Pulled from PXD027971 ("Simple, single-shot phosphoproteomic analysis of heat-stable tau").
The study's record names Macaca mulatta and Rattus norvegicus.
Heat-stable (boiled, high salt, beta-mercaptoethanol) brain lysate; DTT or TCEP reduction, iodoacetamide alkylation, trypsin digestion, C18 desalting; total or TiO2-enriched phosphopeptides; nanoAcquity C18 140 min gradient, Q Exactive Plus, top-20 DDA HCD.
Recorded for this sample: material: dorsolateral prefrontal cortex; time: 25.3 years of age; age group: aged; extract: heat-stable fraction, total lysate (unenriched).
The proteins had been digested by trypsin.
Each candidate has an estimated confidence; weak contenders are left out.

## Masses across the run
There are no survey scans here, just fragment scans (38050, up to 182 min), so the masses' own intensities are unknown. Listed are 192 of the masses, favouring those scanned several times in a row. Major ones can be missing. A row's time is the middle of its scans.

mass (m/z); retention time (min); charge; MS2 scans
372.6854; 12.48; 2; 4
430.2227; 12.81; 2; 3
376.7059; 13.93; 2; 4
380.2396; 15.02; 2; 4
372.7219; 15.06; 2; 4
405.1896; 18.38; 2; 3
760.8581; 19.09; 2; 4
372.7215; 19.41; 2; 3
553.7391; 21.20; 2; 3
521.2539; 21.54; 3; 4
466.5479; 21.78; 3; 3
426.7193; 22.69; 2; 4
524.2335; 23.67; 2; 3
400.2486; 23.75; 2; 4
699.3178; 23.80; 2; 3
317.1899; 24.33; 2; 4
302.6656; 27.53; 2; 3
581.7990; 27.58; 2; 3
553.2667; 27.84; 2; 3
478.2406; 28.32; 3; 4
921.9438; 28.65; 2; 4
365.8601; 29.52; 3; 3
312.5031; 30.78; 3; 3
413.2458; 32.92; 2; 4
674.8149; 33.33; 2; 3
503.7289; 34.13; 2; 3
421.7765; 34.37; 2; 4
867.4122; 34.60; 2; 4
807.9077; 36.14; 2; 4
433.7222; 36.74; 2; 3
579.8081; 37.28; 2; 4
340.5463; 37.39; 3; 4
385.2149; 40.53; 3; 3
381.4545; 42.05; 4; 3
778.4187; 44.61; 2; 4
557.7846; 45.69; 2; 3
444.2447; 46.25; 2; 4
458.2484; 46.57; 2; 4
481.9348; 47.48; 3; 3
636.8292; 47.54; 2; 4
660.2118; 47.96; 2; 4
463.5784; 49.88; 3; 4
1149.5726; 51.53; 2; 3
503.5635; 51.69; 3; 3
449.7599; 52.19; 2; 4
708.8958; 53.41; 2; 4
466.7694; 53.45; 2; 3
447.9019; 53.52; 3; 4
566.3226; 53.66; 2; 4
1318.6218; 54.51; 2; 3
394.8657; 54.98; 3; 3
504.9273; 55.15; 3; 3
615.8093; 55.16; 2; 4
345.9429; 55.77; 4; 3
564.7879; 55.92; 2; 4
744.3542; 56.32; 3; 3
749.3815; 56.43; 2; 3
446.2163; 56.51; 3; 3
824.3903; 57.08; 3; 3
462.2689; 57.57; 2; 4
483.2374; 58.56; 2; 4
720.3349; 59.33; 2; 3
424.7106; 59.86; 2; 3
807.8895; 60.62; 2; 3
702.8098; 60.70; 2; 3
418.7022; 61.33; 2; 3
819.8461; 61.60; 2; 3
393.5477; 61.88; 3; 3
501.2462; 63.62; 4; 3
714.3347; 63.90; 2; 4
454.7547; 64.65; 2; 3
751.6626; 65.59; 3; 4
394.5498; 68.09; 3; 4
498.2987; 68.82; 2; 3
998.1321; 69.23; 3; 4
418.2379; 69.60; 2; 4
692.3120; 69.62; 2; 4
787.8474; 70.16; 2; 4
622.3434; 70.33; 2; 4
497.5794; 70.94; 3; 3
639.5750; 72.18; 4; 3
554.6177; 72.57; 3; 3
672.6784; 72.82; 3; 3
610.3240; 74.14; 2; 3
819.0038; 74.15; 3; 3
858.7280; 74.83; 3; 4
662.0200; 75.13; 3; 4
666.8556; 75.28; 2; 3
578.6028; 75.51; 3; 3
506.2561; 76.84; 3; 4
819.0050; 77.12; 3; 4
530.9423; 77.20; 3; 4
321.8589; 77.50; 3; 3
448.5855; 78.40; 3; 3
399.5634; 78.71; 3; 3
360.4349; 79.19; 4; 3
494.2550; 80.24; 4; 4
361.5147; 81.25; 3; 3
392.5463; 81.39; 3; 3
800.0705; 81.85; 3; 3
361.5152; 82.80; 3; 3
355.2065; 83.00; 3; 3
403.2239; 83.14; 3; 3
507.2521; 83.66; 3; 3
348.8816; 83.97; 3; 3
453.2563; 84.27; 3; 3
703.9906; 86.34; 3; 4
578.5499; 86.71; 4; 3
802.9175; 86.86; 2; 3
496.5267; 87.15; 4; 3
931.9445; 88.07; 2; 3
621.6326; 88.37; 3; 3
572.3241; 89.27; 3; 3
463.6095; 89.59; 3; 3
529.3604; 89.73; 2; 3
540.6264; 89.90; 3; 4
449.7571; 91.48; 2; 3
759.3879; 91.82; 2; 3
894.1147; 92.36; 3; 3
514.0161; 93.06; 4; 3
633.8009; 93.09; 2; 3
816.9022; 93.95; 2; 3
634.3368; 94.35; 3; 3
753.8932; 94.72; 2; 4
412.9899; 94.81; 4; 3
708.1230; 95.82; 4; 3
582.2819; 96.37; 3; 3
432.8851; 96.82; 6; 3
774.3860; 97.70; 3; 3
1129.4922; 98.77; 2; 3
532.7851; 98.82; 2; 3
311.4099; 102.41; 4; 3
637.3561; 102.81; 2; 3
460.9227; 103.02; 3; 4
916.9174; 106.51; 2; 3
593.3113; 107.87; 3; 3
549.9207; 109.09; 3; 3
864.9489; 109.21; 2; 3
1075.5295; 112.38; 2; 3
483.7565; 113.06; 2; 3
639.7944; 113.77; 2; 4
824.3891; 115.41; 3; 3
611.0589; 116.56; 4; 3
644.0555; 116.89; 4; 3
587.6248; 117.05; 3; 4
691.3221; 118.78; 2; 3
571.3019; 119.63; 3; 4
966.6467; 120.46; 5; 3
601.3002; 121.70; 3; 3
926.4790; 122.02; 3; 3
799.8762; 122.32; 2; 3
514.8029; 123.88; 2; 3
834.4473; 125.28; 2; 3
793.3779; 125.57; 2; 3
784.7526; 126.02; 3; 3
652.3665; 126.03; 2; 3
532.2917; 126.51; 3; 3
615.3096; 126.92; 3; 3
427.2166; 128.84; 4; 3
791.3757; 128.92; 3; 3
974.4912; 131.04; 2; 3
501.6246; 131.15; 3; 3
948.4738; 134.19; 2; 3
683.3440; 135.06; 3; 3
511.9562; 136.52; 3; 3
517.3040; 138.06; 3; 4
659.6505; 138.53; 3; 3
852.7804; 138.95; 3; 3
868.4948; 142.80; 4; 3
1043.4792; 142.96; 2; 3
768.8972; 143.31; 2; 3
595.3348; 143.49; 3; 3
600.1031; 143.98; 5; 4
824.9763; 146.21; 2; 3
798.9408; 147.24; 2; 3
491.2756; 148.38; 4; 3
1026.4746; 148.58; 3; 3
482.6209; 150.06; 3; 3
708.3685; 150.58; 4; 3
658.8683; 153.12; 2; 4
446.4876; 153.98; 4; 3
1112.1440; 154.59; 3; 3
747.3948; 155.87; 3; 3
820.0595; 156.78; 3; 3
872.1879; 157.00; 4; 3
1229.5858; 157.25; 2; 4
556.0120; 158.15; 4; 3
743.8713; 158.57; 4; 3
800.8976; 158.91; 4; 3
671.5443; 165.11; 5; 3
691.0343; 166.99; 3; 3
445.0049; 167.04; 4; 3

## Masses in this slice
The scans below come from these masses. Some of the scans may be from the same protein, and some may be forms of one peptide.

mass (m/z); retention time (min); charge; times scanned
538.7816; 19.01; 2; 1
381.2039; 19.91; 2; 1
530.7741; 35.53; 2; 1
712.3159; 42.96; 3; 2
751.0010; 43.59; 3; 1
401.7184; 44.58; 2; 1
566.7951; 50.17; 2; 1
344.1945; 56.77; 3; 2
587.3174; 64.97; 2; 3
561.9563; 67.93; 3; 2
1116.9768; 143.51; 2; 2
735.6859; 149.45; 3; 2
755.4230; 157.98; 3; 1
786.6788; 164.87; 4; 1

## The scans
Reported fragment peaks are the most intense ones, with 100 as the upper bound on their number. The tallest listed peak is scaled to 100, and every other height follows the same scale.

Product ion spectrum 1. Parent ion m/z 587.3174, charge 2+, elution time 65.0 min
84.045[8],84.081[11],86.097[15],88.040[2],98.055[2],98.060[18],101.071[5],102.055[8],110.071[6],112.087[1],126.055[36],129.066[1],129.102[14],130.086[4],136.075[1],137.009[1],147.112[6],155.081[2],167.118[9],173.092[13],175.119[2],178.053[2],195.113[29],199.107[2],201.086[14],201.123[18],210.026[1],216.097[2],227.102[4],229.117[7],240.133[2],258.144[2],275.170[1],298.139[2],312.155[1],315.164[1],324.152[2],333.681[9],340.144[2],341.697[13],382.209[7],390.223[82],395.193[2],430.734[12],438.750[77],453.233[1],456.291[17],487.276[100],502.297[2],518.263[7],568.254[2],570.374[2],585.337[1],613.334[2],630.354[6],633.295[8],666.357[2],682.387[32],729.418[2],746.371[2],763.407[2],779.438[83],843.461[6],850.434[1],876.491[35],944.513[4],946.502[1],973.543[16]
Marked peaks:
  84.045 immonium E-H2O
  86.097 immonium L/I
  102.055 immonium E
  112.087 immonium R-NH3
  167.118 internal-PP-CO
  173.092 a2+
  195.113 internal-PP
  199.107 internal-EP-CO
  201.086 b2+
  227.102 internal-EP
  298.139 b3+
  324.152 internal-EPP
  341.697 y6++
  390.223 y7++
  395.193 b4+
  438.750 y8++
  456.291 y4+
  487.276 y9++
  518.263 internal-PPPPE
  585.337 y5+
  682.387 y6+
  779.438 y7+
  876.491 y8+
  973.543 y9+
Likeliest peptide: AEPPPPEPARI, 99%
From: CD99 antigen-like protein 2 (CD99L2, F6TXJ6)

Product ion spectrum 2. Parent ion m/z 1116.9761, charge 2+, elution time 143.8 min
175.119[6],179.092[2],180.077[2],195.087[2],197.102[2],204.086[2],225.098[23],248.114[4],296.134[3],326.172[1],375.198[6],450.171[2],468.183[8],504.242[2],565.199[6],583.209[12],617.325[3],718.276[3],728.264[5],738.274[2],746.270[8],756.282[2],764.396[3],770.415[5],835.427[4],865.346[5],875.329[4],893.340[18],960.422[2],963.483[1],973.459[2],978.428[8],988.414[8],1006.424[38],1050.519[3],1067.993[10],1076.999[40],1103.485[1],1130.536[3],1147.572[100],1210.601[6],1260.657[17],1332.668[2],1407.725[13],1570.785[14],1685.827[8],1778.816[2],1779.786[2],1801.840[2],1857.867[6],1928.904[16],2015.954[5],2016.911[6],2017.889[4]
Marked peaks:
  175.119 y1+
  375.198 y3+
  450.171 b5-H3PO4+
  504.242 y4+
  565.199 b6-H3PO4+
  617.325 y5+
  728.264 b7-H3PO4+
  764.396 y6+
  835.427 y7+
  875.329 b8-H3PO4+
  963.483 y8+
  988.414 b9-H3PO4+
  1050.519 y9+
  1067.993 p-H3PO4++
  1130.536 y10-NH3+
  1147.572 y10+
  1260.657 y11+
  1407.725 y12+
  1570.785 y13+
  1685.827 y14+
  1857.867 y16+
  1928.904 y17+
Likeliest peptide: HS(+79.97)AGDDYFIPSQAFLEAER, 80% / HSAGDDYFIPS(+79.97)QAFLEAER, 10%
From: SPARC-like protein 1 (SPARCL1, F6R2E7)

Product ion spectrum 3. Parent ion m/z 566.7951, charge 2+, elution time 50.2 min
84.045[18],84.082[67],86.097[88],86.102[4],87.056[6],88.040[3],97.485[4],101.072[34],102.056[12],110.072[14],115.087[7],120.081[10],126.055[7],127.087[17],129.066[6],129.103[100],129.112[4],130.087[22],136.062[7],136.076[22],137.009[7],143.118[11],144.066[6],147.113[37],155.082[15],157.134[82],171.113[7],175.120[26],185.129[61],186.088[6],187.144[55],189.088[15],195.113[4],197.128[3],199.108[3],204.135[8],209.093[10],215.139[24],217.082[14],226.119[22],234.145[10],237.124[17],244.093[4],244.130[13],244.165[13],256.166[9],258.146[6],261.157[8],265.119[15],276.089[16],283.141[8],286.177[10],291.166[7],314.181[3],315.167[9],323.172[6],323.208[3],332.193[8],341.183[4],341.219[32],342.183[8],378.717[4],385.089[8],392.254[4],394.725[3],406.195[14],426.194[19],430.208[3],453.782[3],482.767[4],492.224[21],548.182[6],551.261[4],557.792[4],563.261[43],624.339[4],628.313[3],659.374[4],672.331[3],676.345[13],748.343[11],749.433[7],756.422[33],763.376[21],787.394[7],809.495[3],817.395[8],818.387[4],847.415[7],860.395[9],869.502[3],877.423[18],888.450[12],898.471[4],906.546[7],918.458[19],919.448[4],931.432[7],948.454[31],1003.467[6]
Marked peaks:
  84.045 immonium Q-NH3
  84.082 immonium K-NH3
  86.097 immonium L/I
  88.040 immonium D
  101.072 immonium Q
  129.103 y1-H2O+
  130.087 y1-NH3+
  147.113 y1+
  187.144 a2+
  197.128 b2-H2O+
  215.139 b2+
  234.145 y2+
  244.130 y5-H2O++
  286.177 b3+
  291.166 y3+
  406.195 y4+
  557.792 p-H2O++
  748.343 y7+
  847.415 y8+
  918.458 y9+
Likeliest peptide: TLAVDQVN(+0.98)GSK, 99%
From: Coiled-coil domain containing 92 (CCDC92, A0A5F7ZQS1)

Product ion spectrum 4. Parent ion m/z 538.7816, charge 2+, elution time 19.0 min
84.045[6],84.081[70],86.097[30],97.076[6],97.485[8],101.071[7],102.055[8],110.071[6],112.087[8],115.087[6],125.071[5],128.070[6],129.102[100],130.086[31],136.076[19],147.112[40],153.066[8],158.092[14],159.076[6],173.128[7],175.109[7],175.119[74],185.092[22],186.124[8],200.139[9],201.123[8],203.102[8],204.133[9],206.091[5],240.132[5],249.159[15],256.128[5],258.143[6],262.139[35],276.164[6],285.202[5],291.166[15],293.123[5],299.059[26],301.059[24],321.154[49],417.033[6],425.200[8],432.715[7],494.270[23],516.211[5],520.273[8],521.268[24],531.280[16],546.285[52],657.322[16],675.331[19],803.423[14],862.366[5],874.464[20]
Marked peaks:
  84.045 immonium E-H2O
  84.081 immonium K-NH3
  102.055 immonium E
  129.102 y1-H2O+
  130.086 y1-NH3+
  147.112 y1+
  175.109 a2+
  185.092 b2-H2O+
  186.124 y2-H2O+
  203.102 b2+
  204.133 y2+
  256.128 b3-H2O+
  291.166 y3+
  531.280 b5+
  546.285 y6+
  657.322 y7-H2O+
  675.331 y7+
  803.423 y8+
  874.464 y9+
Likeliest peptide: TTAKEPSASGK, 99%
From: A-type potassium channel modulatory protein DPP6 (DPP6, H9FQU8)

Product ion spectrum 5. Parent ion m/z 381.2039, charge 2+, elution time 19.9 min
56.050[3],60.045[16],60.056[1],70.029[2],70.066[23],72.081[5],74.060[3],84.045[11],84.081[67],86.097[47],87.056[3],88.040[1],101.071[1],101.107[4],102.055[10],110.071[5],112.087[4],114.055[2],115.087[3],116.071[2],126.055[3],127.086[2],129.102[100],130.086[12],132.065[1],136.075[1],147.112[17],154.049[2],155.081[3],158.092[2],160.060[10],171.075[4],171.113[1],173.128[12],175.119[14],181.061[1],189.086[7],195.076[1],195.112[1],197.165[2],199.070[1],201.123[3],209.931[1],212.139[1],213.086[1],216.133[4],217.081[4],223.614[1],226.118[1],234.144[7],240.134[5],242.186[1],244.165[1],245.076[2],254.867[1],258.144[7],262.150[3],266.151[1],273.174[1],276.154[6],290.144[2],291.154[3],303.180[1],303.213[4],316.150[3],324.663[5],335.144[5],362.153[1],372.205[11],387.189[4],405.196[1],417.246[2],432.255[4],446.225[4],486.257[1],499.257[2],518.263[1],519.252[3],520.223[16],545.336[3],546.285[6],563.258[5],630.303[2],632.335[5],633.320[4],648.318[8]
Marked peaks:
  60.045 a1+
  72.081 immonium V
  84.045 immonium E-H2O
  84.081 immonium K-NH3
  86.097 immonium L/I
  101.107 immonium K
  102.055 immonium E
  129.102 y1-H2O+
  130.086 y1-NH3+
  147.112 y1+
  240.134 b3-H2O+
  258.144 b3+
  276.154 y2+
  372.205 p-H2O++
  387.189 y3-H2O+
  405.196 y3+
  486.257 b5+
Likeliest peptide: SGLVEEK, 50% / SLGDLEK, 20%
From: Uncharacterized protein (A0A5F8AQB7), if the peptide is right

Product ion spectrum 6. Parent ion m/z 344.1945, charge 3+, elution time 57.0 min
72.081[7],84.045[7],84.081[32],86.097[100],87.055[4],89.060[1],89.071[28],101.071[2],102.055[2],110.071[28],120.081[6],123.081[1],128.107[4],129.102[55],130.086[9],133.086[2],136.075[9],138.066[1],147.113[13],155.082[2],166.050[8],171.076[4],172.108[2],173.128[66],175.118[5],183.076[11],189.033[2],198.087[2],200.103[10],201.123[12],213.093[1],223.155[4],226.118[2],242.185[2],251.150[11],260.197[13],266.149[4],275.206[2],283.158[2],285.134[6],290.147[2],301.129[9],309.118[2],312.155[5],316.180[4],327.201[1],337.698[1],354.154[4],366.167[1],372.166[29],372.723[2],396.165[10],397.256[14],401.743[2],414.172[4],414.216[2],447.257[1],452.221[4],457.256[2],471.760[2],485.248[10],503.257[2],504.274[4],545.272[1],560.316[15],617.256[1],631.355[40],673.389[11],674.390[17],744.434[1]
Marked peaks:
  84.045 immonium Q-NH3
  84.081 immonium K-NH3
  86.097 immonium L/I
  101.071 immonium Q
  110.071 immonium H
  129.102 y1-H2O+
  130.086 y1-NH3+
  136.075 immonium Y
  147.113 y1+
  172.108 a2+
  183.076 b2-NH3+
  200.103 b2+
  242.185 y2-H2O+
  260.197 y2+
  316.180 y5++
  372.166 internal-AYH
  372.723 y6++
  397.256 y3+
  414.216 internal-YHL
  471.760 y8-NH3++
  485.248 internal-IAYH
  560.316 y4+
  631.355 y5+
  744.434 y6+
Likeliest peptide: AQSIAYHLK, 99%
From: SPARC-like protein 1 (SPARCL1, F6R2E7)

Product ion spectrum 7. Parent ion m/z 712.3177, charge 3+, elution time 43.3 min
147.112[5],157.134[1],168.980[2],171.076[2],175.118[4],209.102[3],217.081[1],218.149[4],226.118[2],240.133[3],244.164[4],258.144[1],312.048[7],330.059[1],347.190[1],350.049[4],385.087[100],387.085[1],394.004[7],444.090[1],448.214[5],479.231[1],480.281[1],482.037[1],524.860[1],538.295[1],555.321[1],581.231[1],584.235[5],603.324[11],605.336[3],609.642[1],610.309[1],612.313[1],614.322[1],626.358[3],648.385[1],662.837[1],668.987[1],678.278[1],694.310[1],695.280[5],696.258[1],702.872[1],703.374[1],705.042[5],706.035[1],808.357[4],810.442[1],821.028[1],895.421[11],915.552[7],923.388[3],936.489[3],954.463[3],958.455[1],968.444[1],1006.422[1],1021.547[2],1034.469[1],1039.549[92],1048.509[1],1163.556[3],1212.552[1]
Marked peaks:
  147.112 y1+
  209.102 b2+
  218.149 y2+
  347.190 y3+
  448.214 y8++
  581.231 b5+
  612.313 y5+
  695.280 b6+
  808.357 b7+
  895.421 y8+
  923.388 b8+
  1006.422 b9-H2O+
  1212.552 y11+
Likeliest peptide: AHENENIDTSEPGEHQEAK, 90%
From: SPARC-like protein 1 (SPARCL1, F6R2E7)

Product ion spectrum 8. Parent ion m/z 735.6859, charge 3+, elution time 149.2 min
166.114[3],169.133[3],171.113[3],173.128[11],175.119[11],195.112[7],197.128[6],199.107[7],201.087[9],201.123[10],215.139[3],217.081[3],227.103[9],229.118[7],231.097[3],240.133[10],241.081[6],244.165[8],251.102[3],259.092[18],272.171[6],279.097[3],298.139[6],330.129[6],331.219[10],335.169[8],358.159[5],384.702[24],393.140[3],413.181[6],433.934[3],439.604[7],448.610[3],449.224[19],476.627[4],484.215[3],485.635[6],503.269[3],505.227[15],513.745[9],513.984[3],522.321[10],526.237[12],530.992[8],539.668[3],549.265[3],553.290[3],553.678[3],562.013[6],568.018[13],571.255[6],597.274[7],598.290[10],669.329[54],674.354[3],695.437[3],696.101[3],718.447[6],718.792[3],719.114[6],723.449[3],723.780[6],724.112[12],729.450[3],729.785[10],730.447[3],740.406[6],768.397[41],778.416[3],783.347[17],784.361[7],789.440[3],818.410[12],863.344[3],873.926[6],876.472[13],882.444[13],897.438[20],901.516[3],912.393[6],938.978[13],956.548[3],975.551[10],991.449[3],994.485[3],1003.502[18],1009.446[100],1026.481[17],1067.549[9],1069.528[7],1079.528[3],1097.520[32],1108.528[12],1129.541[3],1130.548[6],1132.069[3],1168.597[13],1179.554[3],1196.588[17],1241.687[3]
Marked peaks: none
Likeliest peptide: no peptide assigned

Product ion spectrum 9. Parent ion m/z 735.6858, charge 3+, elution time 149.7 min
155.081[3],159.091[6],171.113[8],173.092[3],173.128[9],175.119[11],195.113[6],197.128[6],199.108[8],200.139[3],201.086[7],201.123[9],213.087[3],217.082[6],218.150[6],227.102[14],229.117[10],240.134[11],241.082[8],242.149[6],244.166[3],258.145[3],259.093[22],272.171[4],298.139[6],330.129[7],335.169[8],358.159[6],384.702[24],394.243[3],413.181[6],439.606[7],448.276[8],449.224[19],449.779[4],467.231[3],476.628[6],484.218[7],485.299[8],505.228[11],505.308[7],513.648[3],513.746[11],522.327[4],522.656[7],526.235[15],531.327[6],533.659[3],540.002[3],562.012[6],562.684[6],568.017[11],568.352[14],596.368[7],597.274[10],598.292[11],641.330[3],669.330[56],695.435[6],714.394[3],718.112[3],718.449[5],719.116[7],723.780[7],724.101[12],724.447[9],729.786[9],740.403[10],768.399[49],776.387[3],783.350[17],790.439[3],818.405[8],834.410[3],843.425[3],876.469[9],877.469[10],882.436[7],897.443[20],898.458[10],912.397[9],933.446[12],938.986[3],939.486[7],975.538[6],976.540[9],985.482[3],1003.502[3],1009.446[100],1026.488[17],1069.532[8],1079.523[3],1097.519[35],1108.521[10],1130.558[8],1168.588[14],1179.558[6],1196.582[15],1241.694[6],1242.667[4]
Marked peaks:
  173.128 a2+
  175.119 y1+
  201.123 b2+
  272.171 y2+
  298.139 b3-H2O+
  330.129 internal-EAE
  449.224 y9++
  505.228 y10-NH3++
  513.746 y10++
  783.350 y16++
  897.443 y9+
  1009.446 y10-NH3+
  1026.488 y10+
  1079.523 y11-H2O+
  1097.519 y11+
  1108.521 b11+
  1179.558 b12+
Likeliest peptide: SLDPVQEPGGQAEAEGDVPGPR, 35%
From: Cell growth regulator with EF hand domain protein 1 (CGREF1, F7GPR1), if the peptide is right

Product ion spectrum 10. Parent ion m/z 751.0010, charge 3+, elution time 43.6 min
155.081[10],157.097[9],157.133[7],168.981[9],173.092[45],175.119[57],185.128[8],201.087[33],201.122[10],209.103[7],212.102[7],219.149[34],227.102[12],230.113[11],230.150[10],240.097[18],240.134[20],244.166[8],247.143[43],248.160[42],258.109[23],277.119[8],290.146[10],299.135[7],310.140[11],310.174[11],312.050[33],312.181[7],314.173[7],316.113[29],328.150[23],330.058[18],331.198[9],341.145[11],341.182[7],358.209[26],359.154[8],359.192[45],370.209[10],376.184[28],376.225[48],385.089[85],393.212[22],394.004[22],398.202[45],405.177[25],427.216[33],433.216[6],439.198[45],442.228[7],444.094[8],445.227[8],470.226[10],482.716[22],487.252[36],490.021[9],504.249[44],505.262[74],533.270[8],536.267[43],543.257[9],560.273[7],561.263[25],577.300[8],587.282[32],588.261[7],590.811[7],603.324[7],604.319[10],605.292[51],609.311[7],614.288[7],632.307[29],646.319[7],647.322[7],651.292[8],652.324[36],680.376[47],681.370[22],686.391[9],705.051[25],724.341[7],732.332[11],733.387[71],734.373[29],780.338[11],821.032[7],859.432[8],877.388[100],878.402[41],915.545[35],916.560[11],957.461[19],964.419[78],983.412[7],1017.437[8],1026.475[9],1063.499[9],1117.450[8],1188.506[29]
Marked peaks:
  173.092 a2+
  175.119 y1+
  201.087 b2+
  312.181 y2+
  316.113 b3+
  341.182 internal-KET-H2O
  359.192 internal-KET
  439.198 y7++
  482.716 y8++
  536.267 y4+
  651.292 y5+
  780.338 y6+
  877.388 y7+
  964.419 y8+
  1017.437 y18-NH3++
  1063.499 y9+
  1117.450 b10+
  1188.506 b11+
Likeliest peptide: AEDAENEKETAVSPEDHSHR, 99%
From: SPARC-like protein 1 (SPARCL1, F6R2E7)

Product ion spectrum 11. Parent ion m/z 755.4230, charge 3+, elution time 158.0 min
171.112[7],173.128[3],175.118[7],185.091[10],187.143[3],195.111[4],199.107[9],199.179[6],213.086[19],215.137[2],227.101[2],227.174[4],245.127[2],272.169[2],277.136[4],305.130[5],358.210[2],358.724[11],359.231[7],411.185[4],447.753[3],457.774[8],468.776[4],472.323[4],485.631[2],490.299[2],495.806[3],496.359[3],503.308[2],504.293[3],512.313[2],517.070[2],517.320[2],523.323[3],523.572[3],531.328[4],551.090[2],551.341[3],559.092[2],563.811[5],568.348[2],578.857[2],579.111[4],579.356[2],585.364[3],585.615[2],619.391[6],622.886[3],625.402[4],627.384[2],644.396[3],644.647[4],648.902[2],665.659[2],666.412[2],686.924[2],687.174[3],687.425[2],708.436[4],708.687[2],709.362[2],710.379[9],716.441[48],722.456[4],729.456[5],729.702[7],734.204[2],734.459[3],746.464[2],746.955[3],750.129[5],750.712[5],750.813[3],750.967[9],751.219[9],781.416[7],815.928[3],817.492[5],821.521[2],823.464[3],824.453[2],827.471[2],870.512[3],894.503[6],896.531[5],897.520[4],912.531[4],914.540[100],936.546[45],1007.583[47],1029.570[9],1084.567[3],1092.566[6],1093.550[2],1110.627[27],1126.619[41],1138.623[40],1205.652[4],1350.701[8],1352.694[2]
Marked peaks:
  171.112 internal-PT-CO
  175.118 y1+
  185.091 internal-PD-CO
  199.107 internal-PT
  199.179 a2+
  213.086 internal-PD
  227.101 internal-EP
  227.174 b2+
  245.127 internal-PF
  358.210 internal-PFL
  358.724 y6++
  411.185 internal-PDPT
  457.774 y8++
  468.776 b8++
  472.323 y4+
  496.359 b4+
  504.293 b9++
  512.313 internal-LLRE
  563.811 y10++
  619.391 y5+
  625.402 b5+
  716.441 y6+
  722.456 b6+
  817.492 y7+
  821.521 b7+
  896.531 y8-H2O+
  897.520 y8-NH3+
  914.540 y8+
  936.546 b8+
  1007.583 b9+
  1029.570 y9+
  1110.627 a10+
  1126.619 y10+
  1138.623 b10+
  1350.701 b12+
Likeliest peptide: LLLREPVDAMPDPTPFLLAR, 99%
From: Coiled-coil domain containing 92 (CCDC92, A0A5F7ZQS1)

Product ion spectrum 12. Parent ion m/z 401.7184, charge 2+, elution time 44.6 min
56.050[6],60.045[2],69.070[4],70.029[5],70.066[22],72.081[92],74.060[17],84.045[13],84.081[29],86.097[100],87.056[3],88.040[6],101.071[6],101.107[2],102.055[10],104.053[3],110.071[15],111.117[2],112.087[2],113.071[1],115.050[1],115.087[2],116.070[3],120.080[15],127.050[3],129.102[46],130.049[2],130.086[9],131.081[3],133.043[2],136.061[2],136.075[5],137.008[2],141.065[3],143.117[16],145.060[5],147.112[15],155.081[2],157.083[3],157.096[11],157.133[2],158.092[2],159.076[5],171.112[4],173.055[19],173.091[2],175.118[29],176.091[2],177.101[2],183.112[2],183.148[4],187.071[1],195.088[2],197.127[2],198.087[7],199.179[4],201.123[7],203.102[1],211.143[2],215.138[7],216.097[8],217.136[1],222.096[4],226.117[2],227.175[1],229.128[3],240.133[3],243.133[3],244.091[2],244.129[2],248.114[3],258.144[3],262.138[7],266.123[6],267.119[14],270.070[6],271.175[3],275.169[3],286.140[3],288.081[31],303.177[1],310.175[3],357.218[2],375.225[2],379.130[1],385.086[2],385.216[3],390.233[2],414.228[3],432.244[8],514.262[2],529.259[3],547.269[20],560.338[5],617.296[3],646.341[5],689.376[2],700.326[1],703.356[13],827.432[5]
Marked peaks:
  72.081 immonium V
  84.081 immonium K-NH3
  86.097 immonium L/I
  88.040 immonium D
  101.107 immonium K
  129.102 a2+
  130.086 y1-NH3+
  143.117 internal-GL-CO
  145.060 internal-N(+0.98)G-CO
  147.112 y1+
  157.096 b2+
  171.112 internal-GL
  173.055 internal-N(+0.98)G
  244.129 y2-H2O+
  262.138 y2+
  286.140 internal-N(+0.98)GL
  375.225 y3+
  414.228 y4-H2O+
  432.244 y4+
  529.259 y5-H2O+
  547.269 y5+
  646.341 y6+
  703.356 y7+
Likeliest peptide: VGVN(+0.98)GLDK, 99%
From: Osteoclast-stimulating factor 1 (Ostf1, Q6P686, Rattus norvegicus)

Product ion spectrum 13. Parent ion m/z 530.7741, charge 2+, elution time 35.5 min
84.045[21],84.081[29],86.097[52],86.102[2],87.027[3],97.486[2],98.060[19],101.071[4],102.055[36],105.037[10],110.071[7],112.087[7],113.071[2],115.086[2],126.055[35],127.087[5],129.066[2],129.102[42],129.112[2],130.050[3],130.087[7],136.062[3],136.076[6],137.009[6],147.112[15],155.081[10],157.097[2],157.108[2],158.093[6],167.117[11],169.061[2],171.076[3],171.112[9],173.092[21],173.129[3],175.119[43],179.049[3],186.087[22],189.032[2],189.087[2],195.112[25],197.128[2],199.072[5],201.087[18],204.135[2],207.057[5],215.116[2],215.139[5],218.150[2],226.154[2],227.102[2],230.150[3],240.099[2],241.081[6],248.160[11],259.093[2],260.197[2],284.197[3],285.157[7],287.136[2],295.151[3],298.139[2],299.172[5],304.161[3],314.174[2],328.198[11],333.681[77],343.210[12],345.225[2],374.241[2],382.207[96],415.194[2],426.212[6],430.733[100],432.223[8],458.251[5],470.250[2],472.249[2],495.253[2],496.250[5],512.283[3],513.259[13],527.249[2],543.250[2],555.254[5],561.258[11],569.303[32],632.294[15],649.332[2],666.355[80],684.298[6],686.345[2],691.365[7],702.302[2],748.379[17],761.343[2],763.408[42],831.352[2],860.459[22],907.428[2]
Against scan 1, this peptide measures about 113.09 Da lighter. The peaks in common include that scan's b2+ and b3+. Moved by the same mass, divided by the ion's charge: that scan's y4+ to 343.210 (y3+ here), y5+ to 472.249 (y4+ here), y6+ to 569.303 (y5+ here), y6++ to 285.157 (y5++ here), y7+ to 666.355 (y6+ here).
Marked peaks:
  84.045 immonium E-H2O
  102.055 immonium E
  112.087 immonium R-NH3
  129.112 immonium R
  157.108 y1-H2O+
  158.093 y1-NH3+
  167.117 internal-PP-CO
  173.092 a2+
  175.119 y1+
  195.112 internal-PP
  201.087 b2+
  227.102 internal-EP
  285.157 y5++
  298.139 b3+
  333.681 y6++
  343.210 y3+
  382.207 y7++
  430.733 y8++
  472.249 y4+
  495.253 y9++
  569.303 y5+
  649.332 y6-NH3+
  666.355 y6+
  763.408 y7+
  860.459 y8+
Likeliest peptide: AEPPPPEPAR, 99%
From: CD99 antigen-like protein 2 (CD99L2, F6TXJ6)

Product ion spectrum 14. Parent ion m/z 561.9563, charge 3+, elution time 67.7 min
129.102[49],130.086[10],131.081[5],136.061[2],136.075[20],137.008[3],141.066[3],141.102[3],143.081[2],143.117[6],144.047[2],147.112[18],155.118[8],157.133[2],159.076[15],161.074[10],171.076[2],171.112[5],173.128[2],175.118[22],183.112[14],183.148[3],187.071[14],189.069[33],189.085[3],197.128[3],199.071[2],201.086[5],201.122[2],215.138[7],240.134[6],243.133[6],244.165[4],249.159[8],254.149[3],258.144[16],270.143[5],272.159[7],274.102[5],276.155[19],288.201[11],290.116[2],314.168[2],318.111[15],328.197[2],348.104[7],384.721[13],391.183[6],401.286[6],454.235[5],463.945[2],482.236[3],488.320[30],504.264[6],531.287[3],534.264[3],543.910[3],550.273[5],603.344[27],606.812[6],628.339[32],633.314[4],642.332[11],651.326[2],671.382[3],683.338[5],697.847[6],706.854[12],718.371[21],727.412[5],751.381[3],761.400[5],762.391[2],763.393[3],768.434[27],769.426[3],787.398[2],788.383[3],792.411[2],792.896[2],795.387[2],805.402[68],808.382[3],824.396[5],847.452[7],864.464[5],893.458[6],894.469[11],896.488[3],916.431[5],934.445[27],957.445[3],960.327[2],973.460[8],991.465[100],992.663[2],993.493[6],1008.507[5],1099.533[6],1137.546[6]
Marked peaks:
  129.102 y1-H2O+
  130.086 y1-NH3+
  131.081 a2+
  141.066 b2-H2O+
  147.112 y1+
  159.076 b2+
  244.165 a3+
  254.149 b3-H2O+
  258.144 y2-H2O+
  272.159 b3+
  276.155 y2+
  391.183 y3+
  504.264 y4+
  550.273 y9++
  606.812 y10++
  633.314 y5+
  642.332 y11++
  697.847 y12-H2O++
  706.854 y12++
  761.400 y6+
  763.393 y13++
  1099.533 y9+
Likeliest peptide: TGLEAISNHKEIDEK, 99%
From: SPARC-like protein 1 (SPARCL1, F6R2E7)
Further peaks fit a co-eluting peptide: MGESDDSILR (2+), giving y1+ 175.118, b2+ 189.069, y2+ 288.201, b3+ 318.111, y3+ 401.286, y4+ 488.320, y5+ 603.344, y6+ 718.371, y7+ 805.402, y8+ 934.445, y9+ 991.465

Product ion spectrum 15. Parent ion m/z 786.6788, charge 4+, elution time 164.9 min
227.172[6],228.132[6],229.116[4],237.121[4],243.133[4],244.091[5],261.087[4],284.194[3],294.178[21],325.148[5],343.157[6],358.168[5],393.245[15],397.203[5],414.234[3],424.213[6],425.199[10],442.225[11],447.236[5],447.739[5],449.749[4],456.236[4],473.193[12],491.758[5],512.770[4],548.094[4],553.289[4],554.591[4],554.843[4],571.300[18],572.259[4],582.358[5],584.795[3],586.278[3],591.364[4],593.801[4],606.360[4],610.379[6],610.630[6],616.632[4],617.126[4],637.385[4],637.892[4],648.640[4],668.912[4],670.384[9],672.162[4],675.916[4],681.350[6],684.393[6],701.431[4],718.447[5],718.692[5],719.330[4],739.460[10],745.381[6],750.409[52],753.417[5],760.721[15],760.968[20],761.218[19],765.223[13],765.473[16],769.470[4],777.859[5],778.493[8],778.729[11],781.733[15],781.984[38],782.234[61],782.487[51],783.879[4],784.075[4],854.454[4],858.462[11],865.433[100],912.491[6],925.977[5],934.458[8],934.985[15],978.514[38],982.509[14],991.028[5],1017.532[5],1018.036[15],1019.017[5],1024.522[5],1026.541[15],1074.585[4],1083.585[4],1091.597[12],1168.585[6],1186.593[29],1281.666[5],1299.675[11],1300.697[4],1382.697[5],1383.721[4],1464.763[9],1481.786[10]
Marked peaks:
  294.178 y2+
  358.168 internal-GSNV
  393.245 y3+
  414.234 internal-AQLT
  424.213 y8-H2O++
  442.225 internal-LEAQ
  512.770 b9-NH3++
  553.289 b5-NH3+
  606.360 y5+
  681.350 b6-NH3+
  750.409 y7+
  858.462 y23+++
  865.433 y8+
  925.977 b16-NH3++
  978.514 y9+
  982.509 b17-NH3++
  991.028 b17++
  1017.532 b18-H2O++
  1018.036 b18-NH3++
  1024.522 b9-NH3+
  1026.541 b18++
  1074.585 y10-NH3+
  1091.597 y10+
  1382.697 b12+
  1464.763 b13-NH3+
  1481.786 b13+
Likeliest peptide: QKLEAQLTENNIVKEELALLDGSNVVFK as its M+1 isotope, 85%
From: Prefoldin subunit 6 (PFDN6, I0FNG3)

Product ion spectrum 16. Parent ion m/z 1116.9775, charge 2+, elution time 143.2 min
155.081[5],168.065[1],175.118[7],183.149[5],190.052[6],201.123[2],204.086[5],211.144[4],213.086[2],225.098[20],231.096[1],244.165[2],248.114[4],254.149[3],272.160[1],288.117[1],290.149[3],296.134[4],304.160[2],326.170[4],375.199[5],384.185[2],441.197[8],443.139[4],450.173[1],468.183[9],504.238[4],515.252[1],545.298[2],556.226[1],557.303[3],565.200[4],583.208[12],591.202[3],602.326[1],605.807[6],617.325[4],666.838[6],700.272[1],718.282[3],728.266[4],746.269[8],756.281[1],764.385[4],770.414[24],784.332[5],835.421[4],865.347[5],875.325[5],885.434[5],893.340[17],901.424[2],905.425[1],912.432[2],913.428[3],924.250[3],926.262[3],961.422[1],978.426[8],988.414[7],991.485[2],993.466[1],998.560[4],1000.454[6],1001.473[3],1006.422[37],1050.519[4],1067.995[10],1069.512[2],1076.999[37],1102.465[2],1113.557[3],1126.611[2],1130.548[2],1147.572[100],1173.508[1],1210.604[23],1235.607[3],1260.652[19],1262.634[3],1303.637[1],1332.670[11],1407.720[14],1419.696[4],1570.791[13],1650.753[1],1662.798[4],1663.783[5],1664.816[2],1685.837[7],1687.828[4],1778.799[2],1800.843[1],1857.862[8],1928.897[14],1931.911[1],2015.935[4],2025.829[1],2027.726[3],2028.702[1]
Marked peaks:
  175.118 y1+
  304.160 y2+
  375.199 y3+
  384.185 internal-PSQA
  450.173 b5-H3PO4+
  504.238 y4+
  565.200 b6-H3PO4+
  617.325 y5+
  728.266 b7-H3PO4+
  764.385 y6+
  835.421 y7+
  875.325 b8-H3PO4+
  988.414 b9-H3PO4+
  1050.519 y9+
  1067.995 p-H3PO4++
  1130.548 y10-NH3+
  1147.572 y10+
  1260.652 y11+
  1407.720 y12+
  1570.791 y13+
  1800.843 y15+
  1857.862 y16+
  1928.897 y17+
Likeliest peptide: HS(+79.97)AGDDYFIPSQAFLEAER, 80% / HSAGDDYFIPS(+79.97)QAFLEAER, 10%
From: SPARC-like protein 1 (SPARCL1, F6R2E7)

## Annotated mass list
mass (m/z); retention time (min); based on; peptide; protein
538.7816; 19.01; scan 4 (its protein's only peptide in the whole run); TTAKEPSASGK; DPP6 (rests on one peptide)
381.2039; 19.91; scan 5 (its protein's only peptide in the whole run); SGLVEEK (only a guess); Uncharacterized protein (A0A5F8AQB7), if the peptide is right (rests on one peptide)
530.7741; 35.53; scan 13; AEPPPPEPAR; CD99L2
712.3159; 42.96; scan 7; AHENENIDTSEPGEHQEAK; SPARCL1
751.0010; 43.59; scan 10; AEDAENEKETAVSPEDHSHR; SPARCL1
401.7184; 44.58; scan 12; VGVN(+0.98)GLDK; Ostf1
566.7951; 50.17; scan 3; TLAVDQVN(+0.98)GSK; CCDC92
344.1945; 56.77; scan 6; AQSIAYHLK; SPARCL1
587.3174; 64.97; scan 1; AEPPPPEPARI; CD99L2
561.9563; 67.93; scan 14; TGLEAISNHKEIDEK; SPARCL1
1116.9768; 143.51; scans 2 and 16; HS(+79.97)AGDDYFIPSQAFLEAER (site uncertain); SPARCL1
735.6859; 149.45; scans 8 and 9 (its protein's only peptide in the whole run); SLDPVQEPGGQAEAEGDVPGPR (only a guess); CGREF1, if the peptide is right (rests on one peptide)
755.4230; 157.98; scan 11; LLLREPVDAMPDPTPFLLAR; CCDC92
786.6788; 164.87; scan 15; QKLEAQLTENNIVKEELALLDGSNVVFK as its M+1 isotope; PFDN6

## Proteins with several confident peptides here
- Scans 1 and 13: 2 peptides of CD99 antigen-like protein 2 (CD99L2, F6TXJ6). These scans cover residues 257-267 of its 267 residues.
- Scans 2, 6, 7, 10, 14 and 16: 5 peptides of SPARC-like protein 1 (SPARCL1, F6R2E7). These scans cover residues 47-66, 301-315, 352-379 and 387-405 of its 673 residues.
- Scans 3 and 11: 2 peptides of Coiled-coil domain containing 92 (CCDC92, A0A5F7ZQS1). These scans cover residues 273-292 and 351-361 of its 373 residues.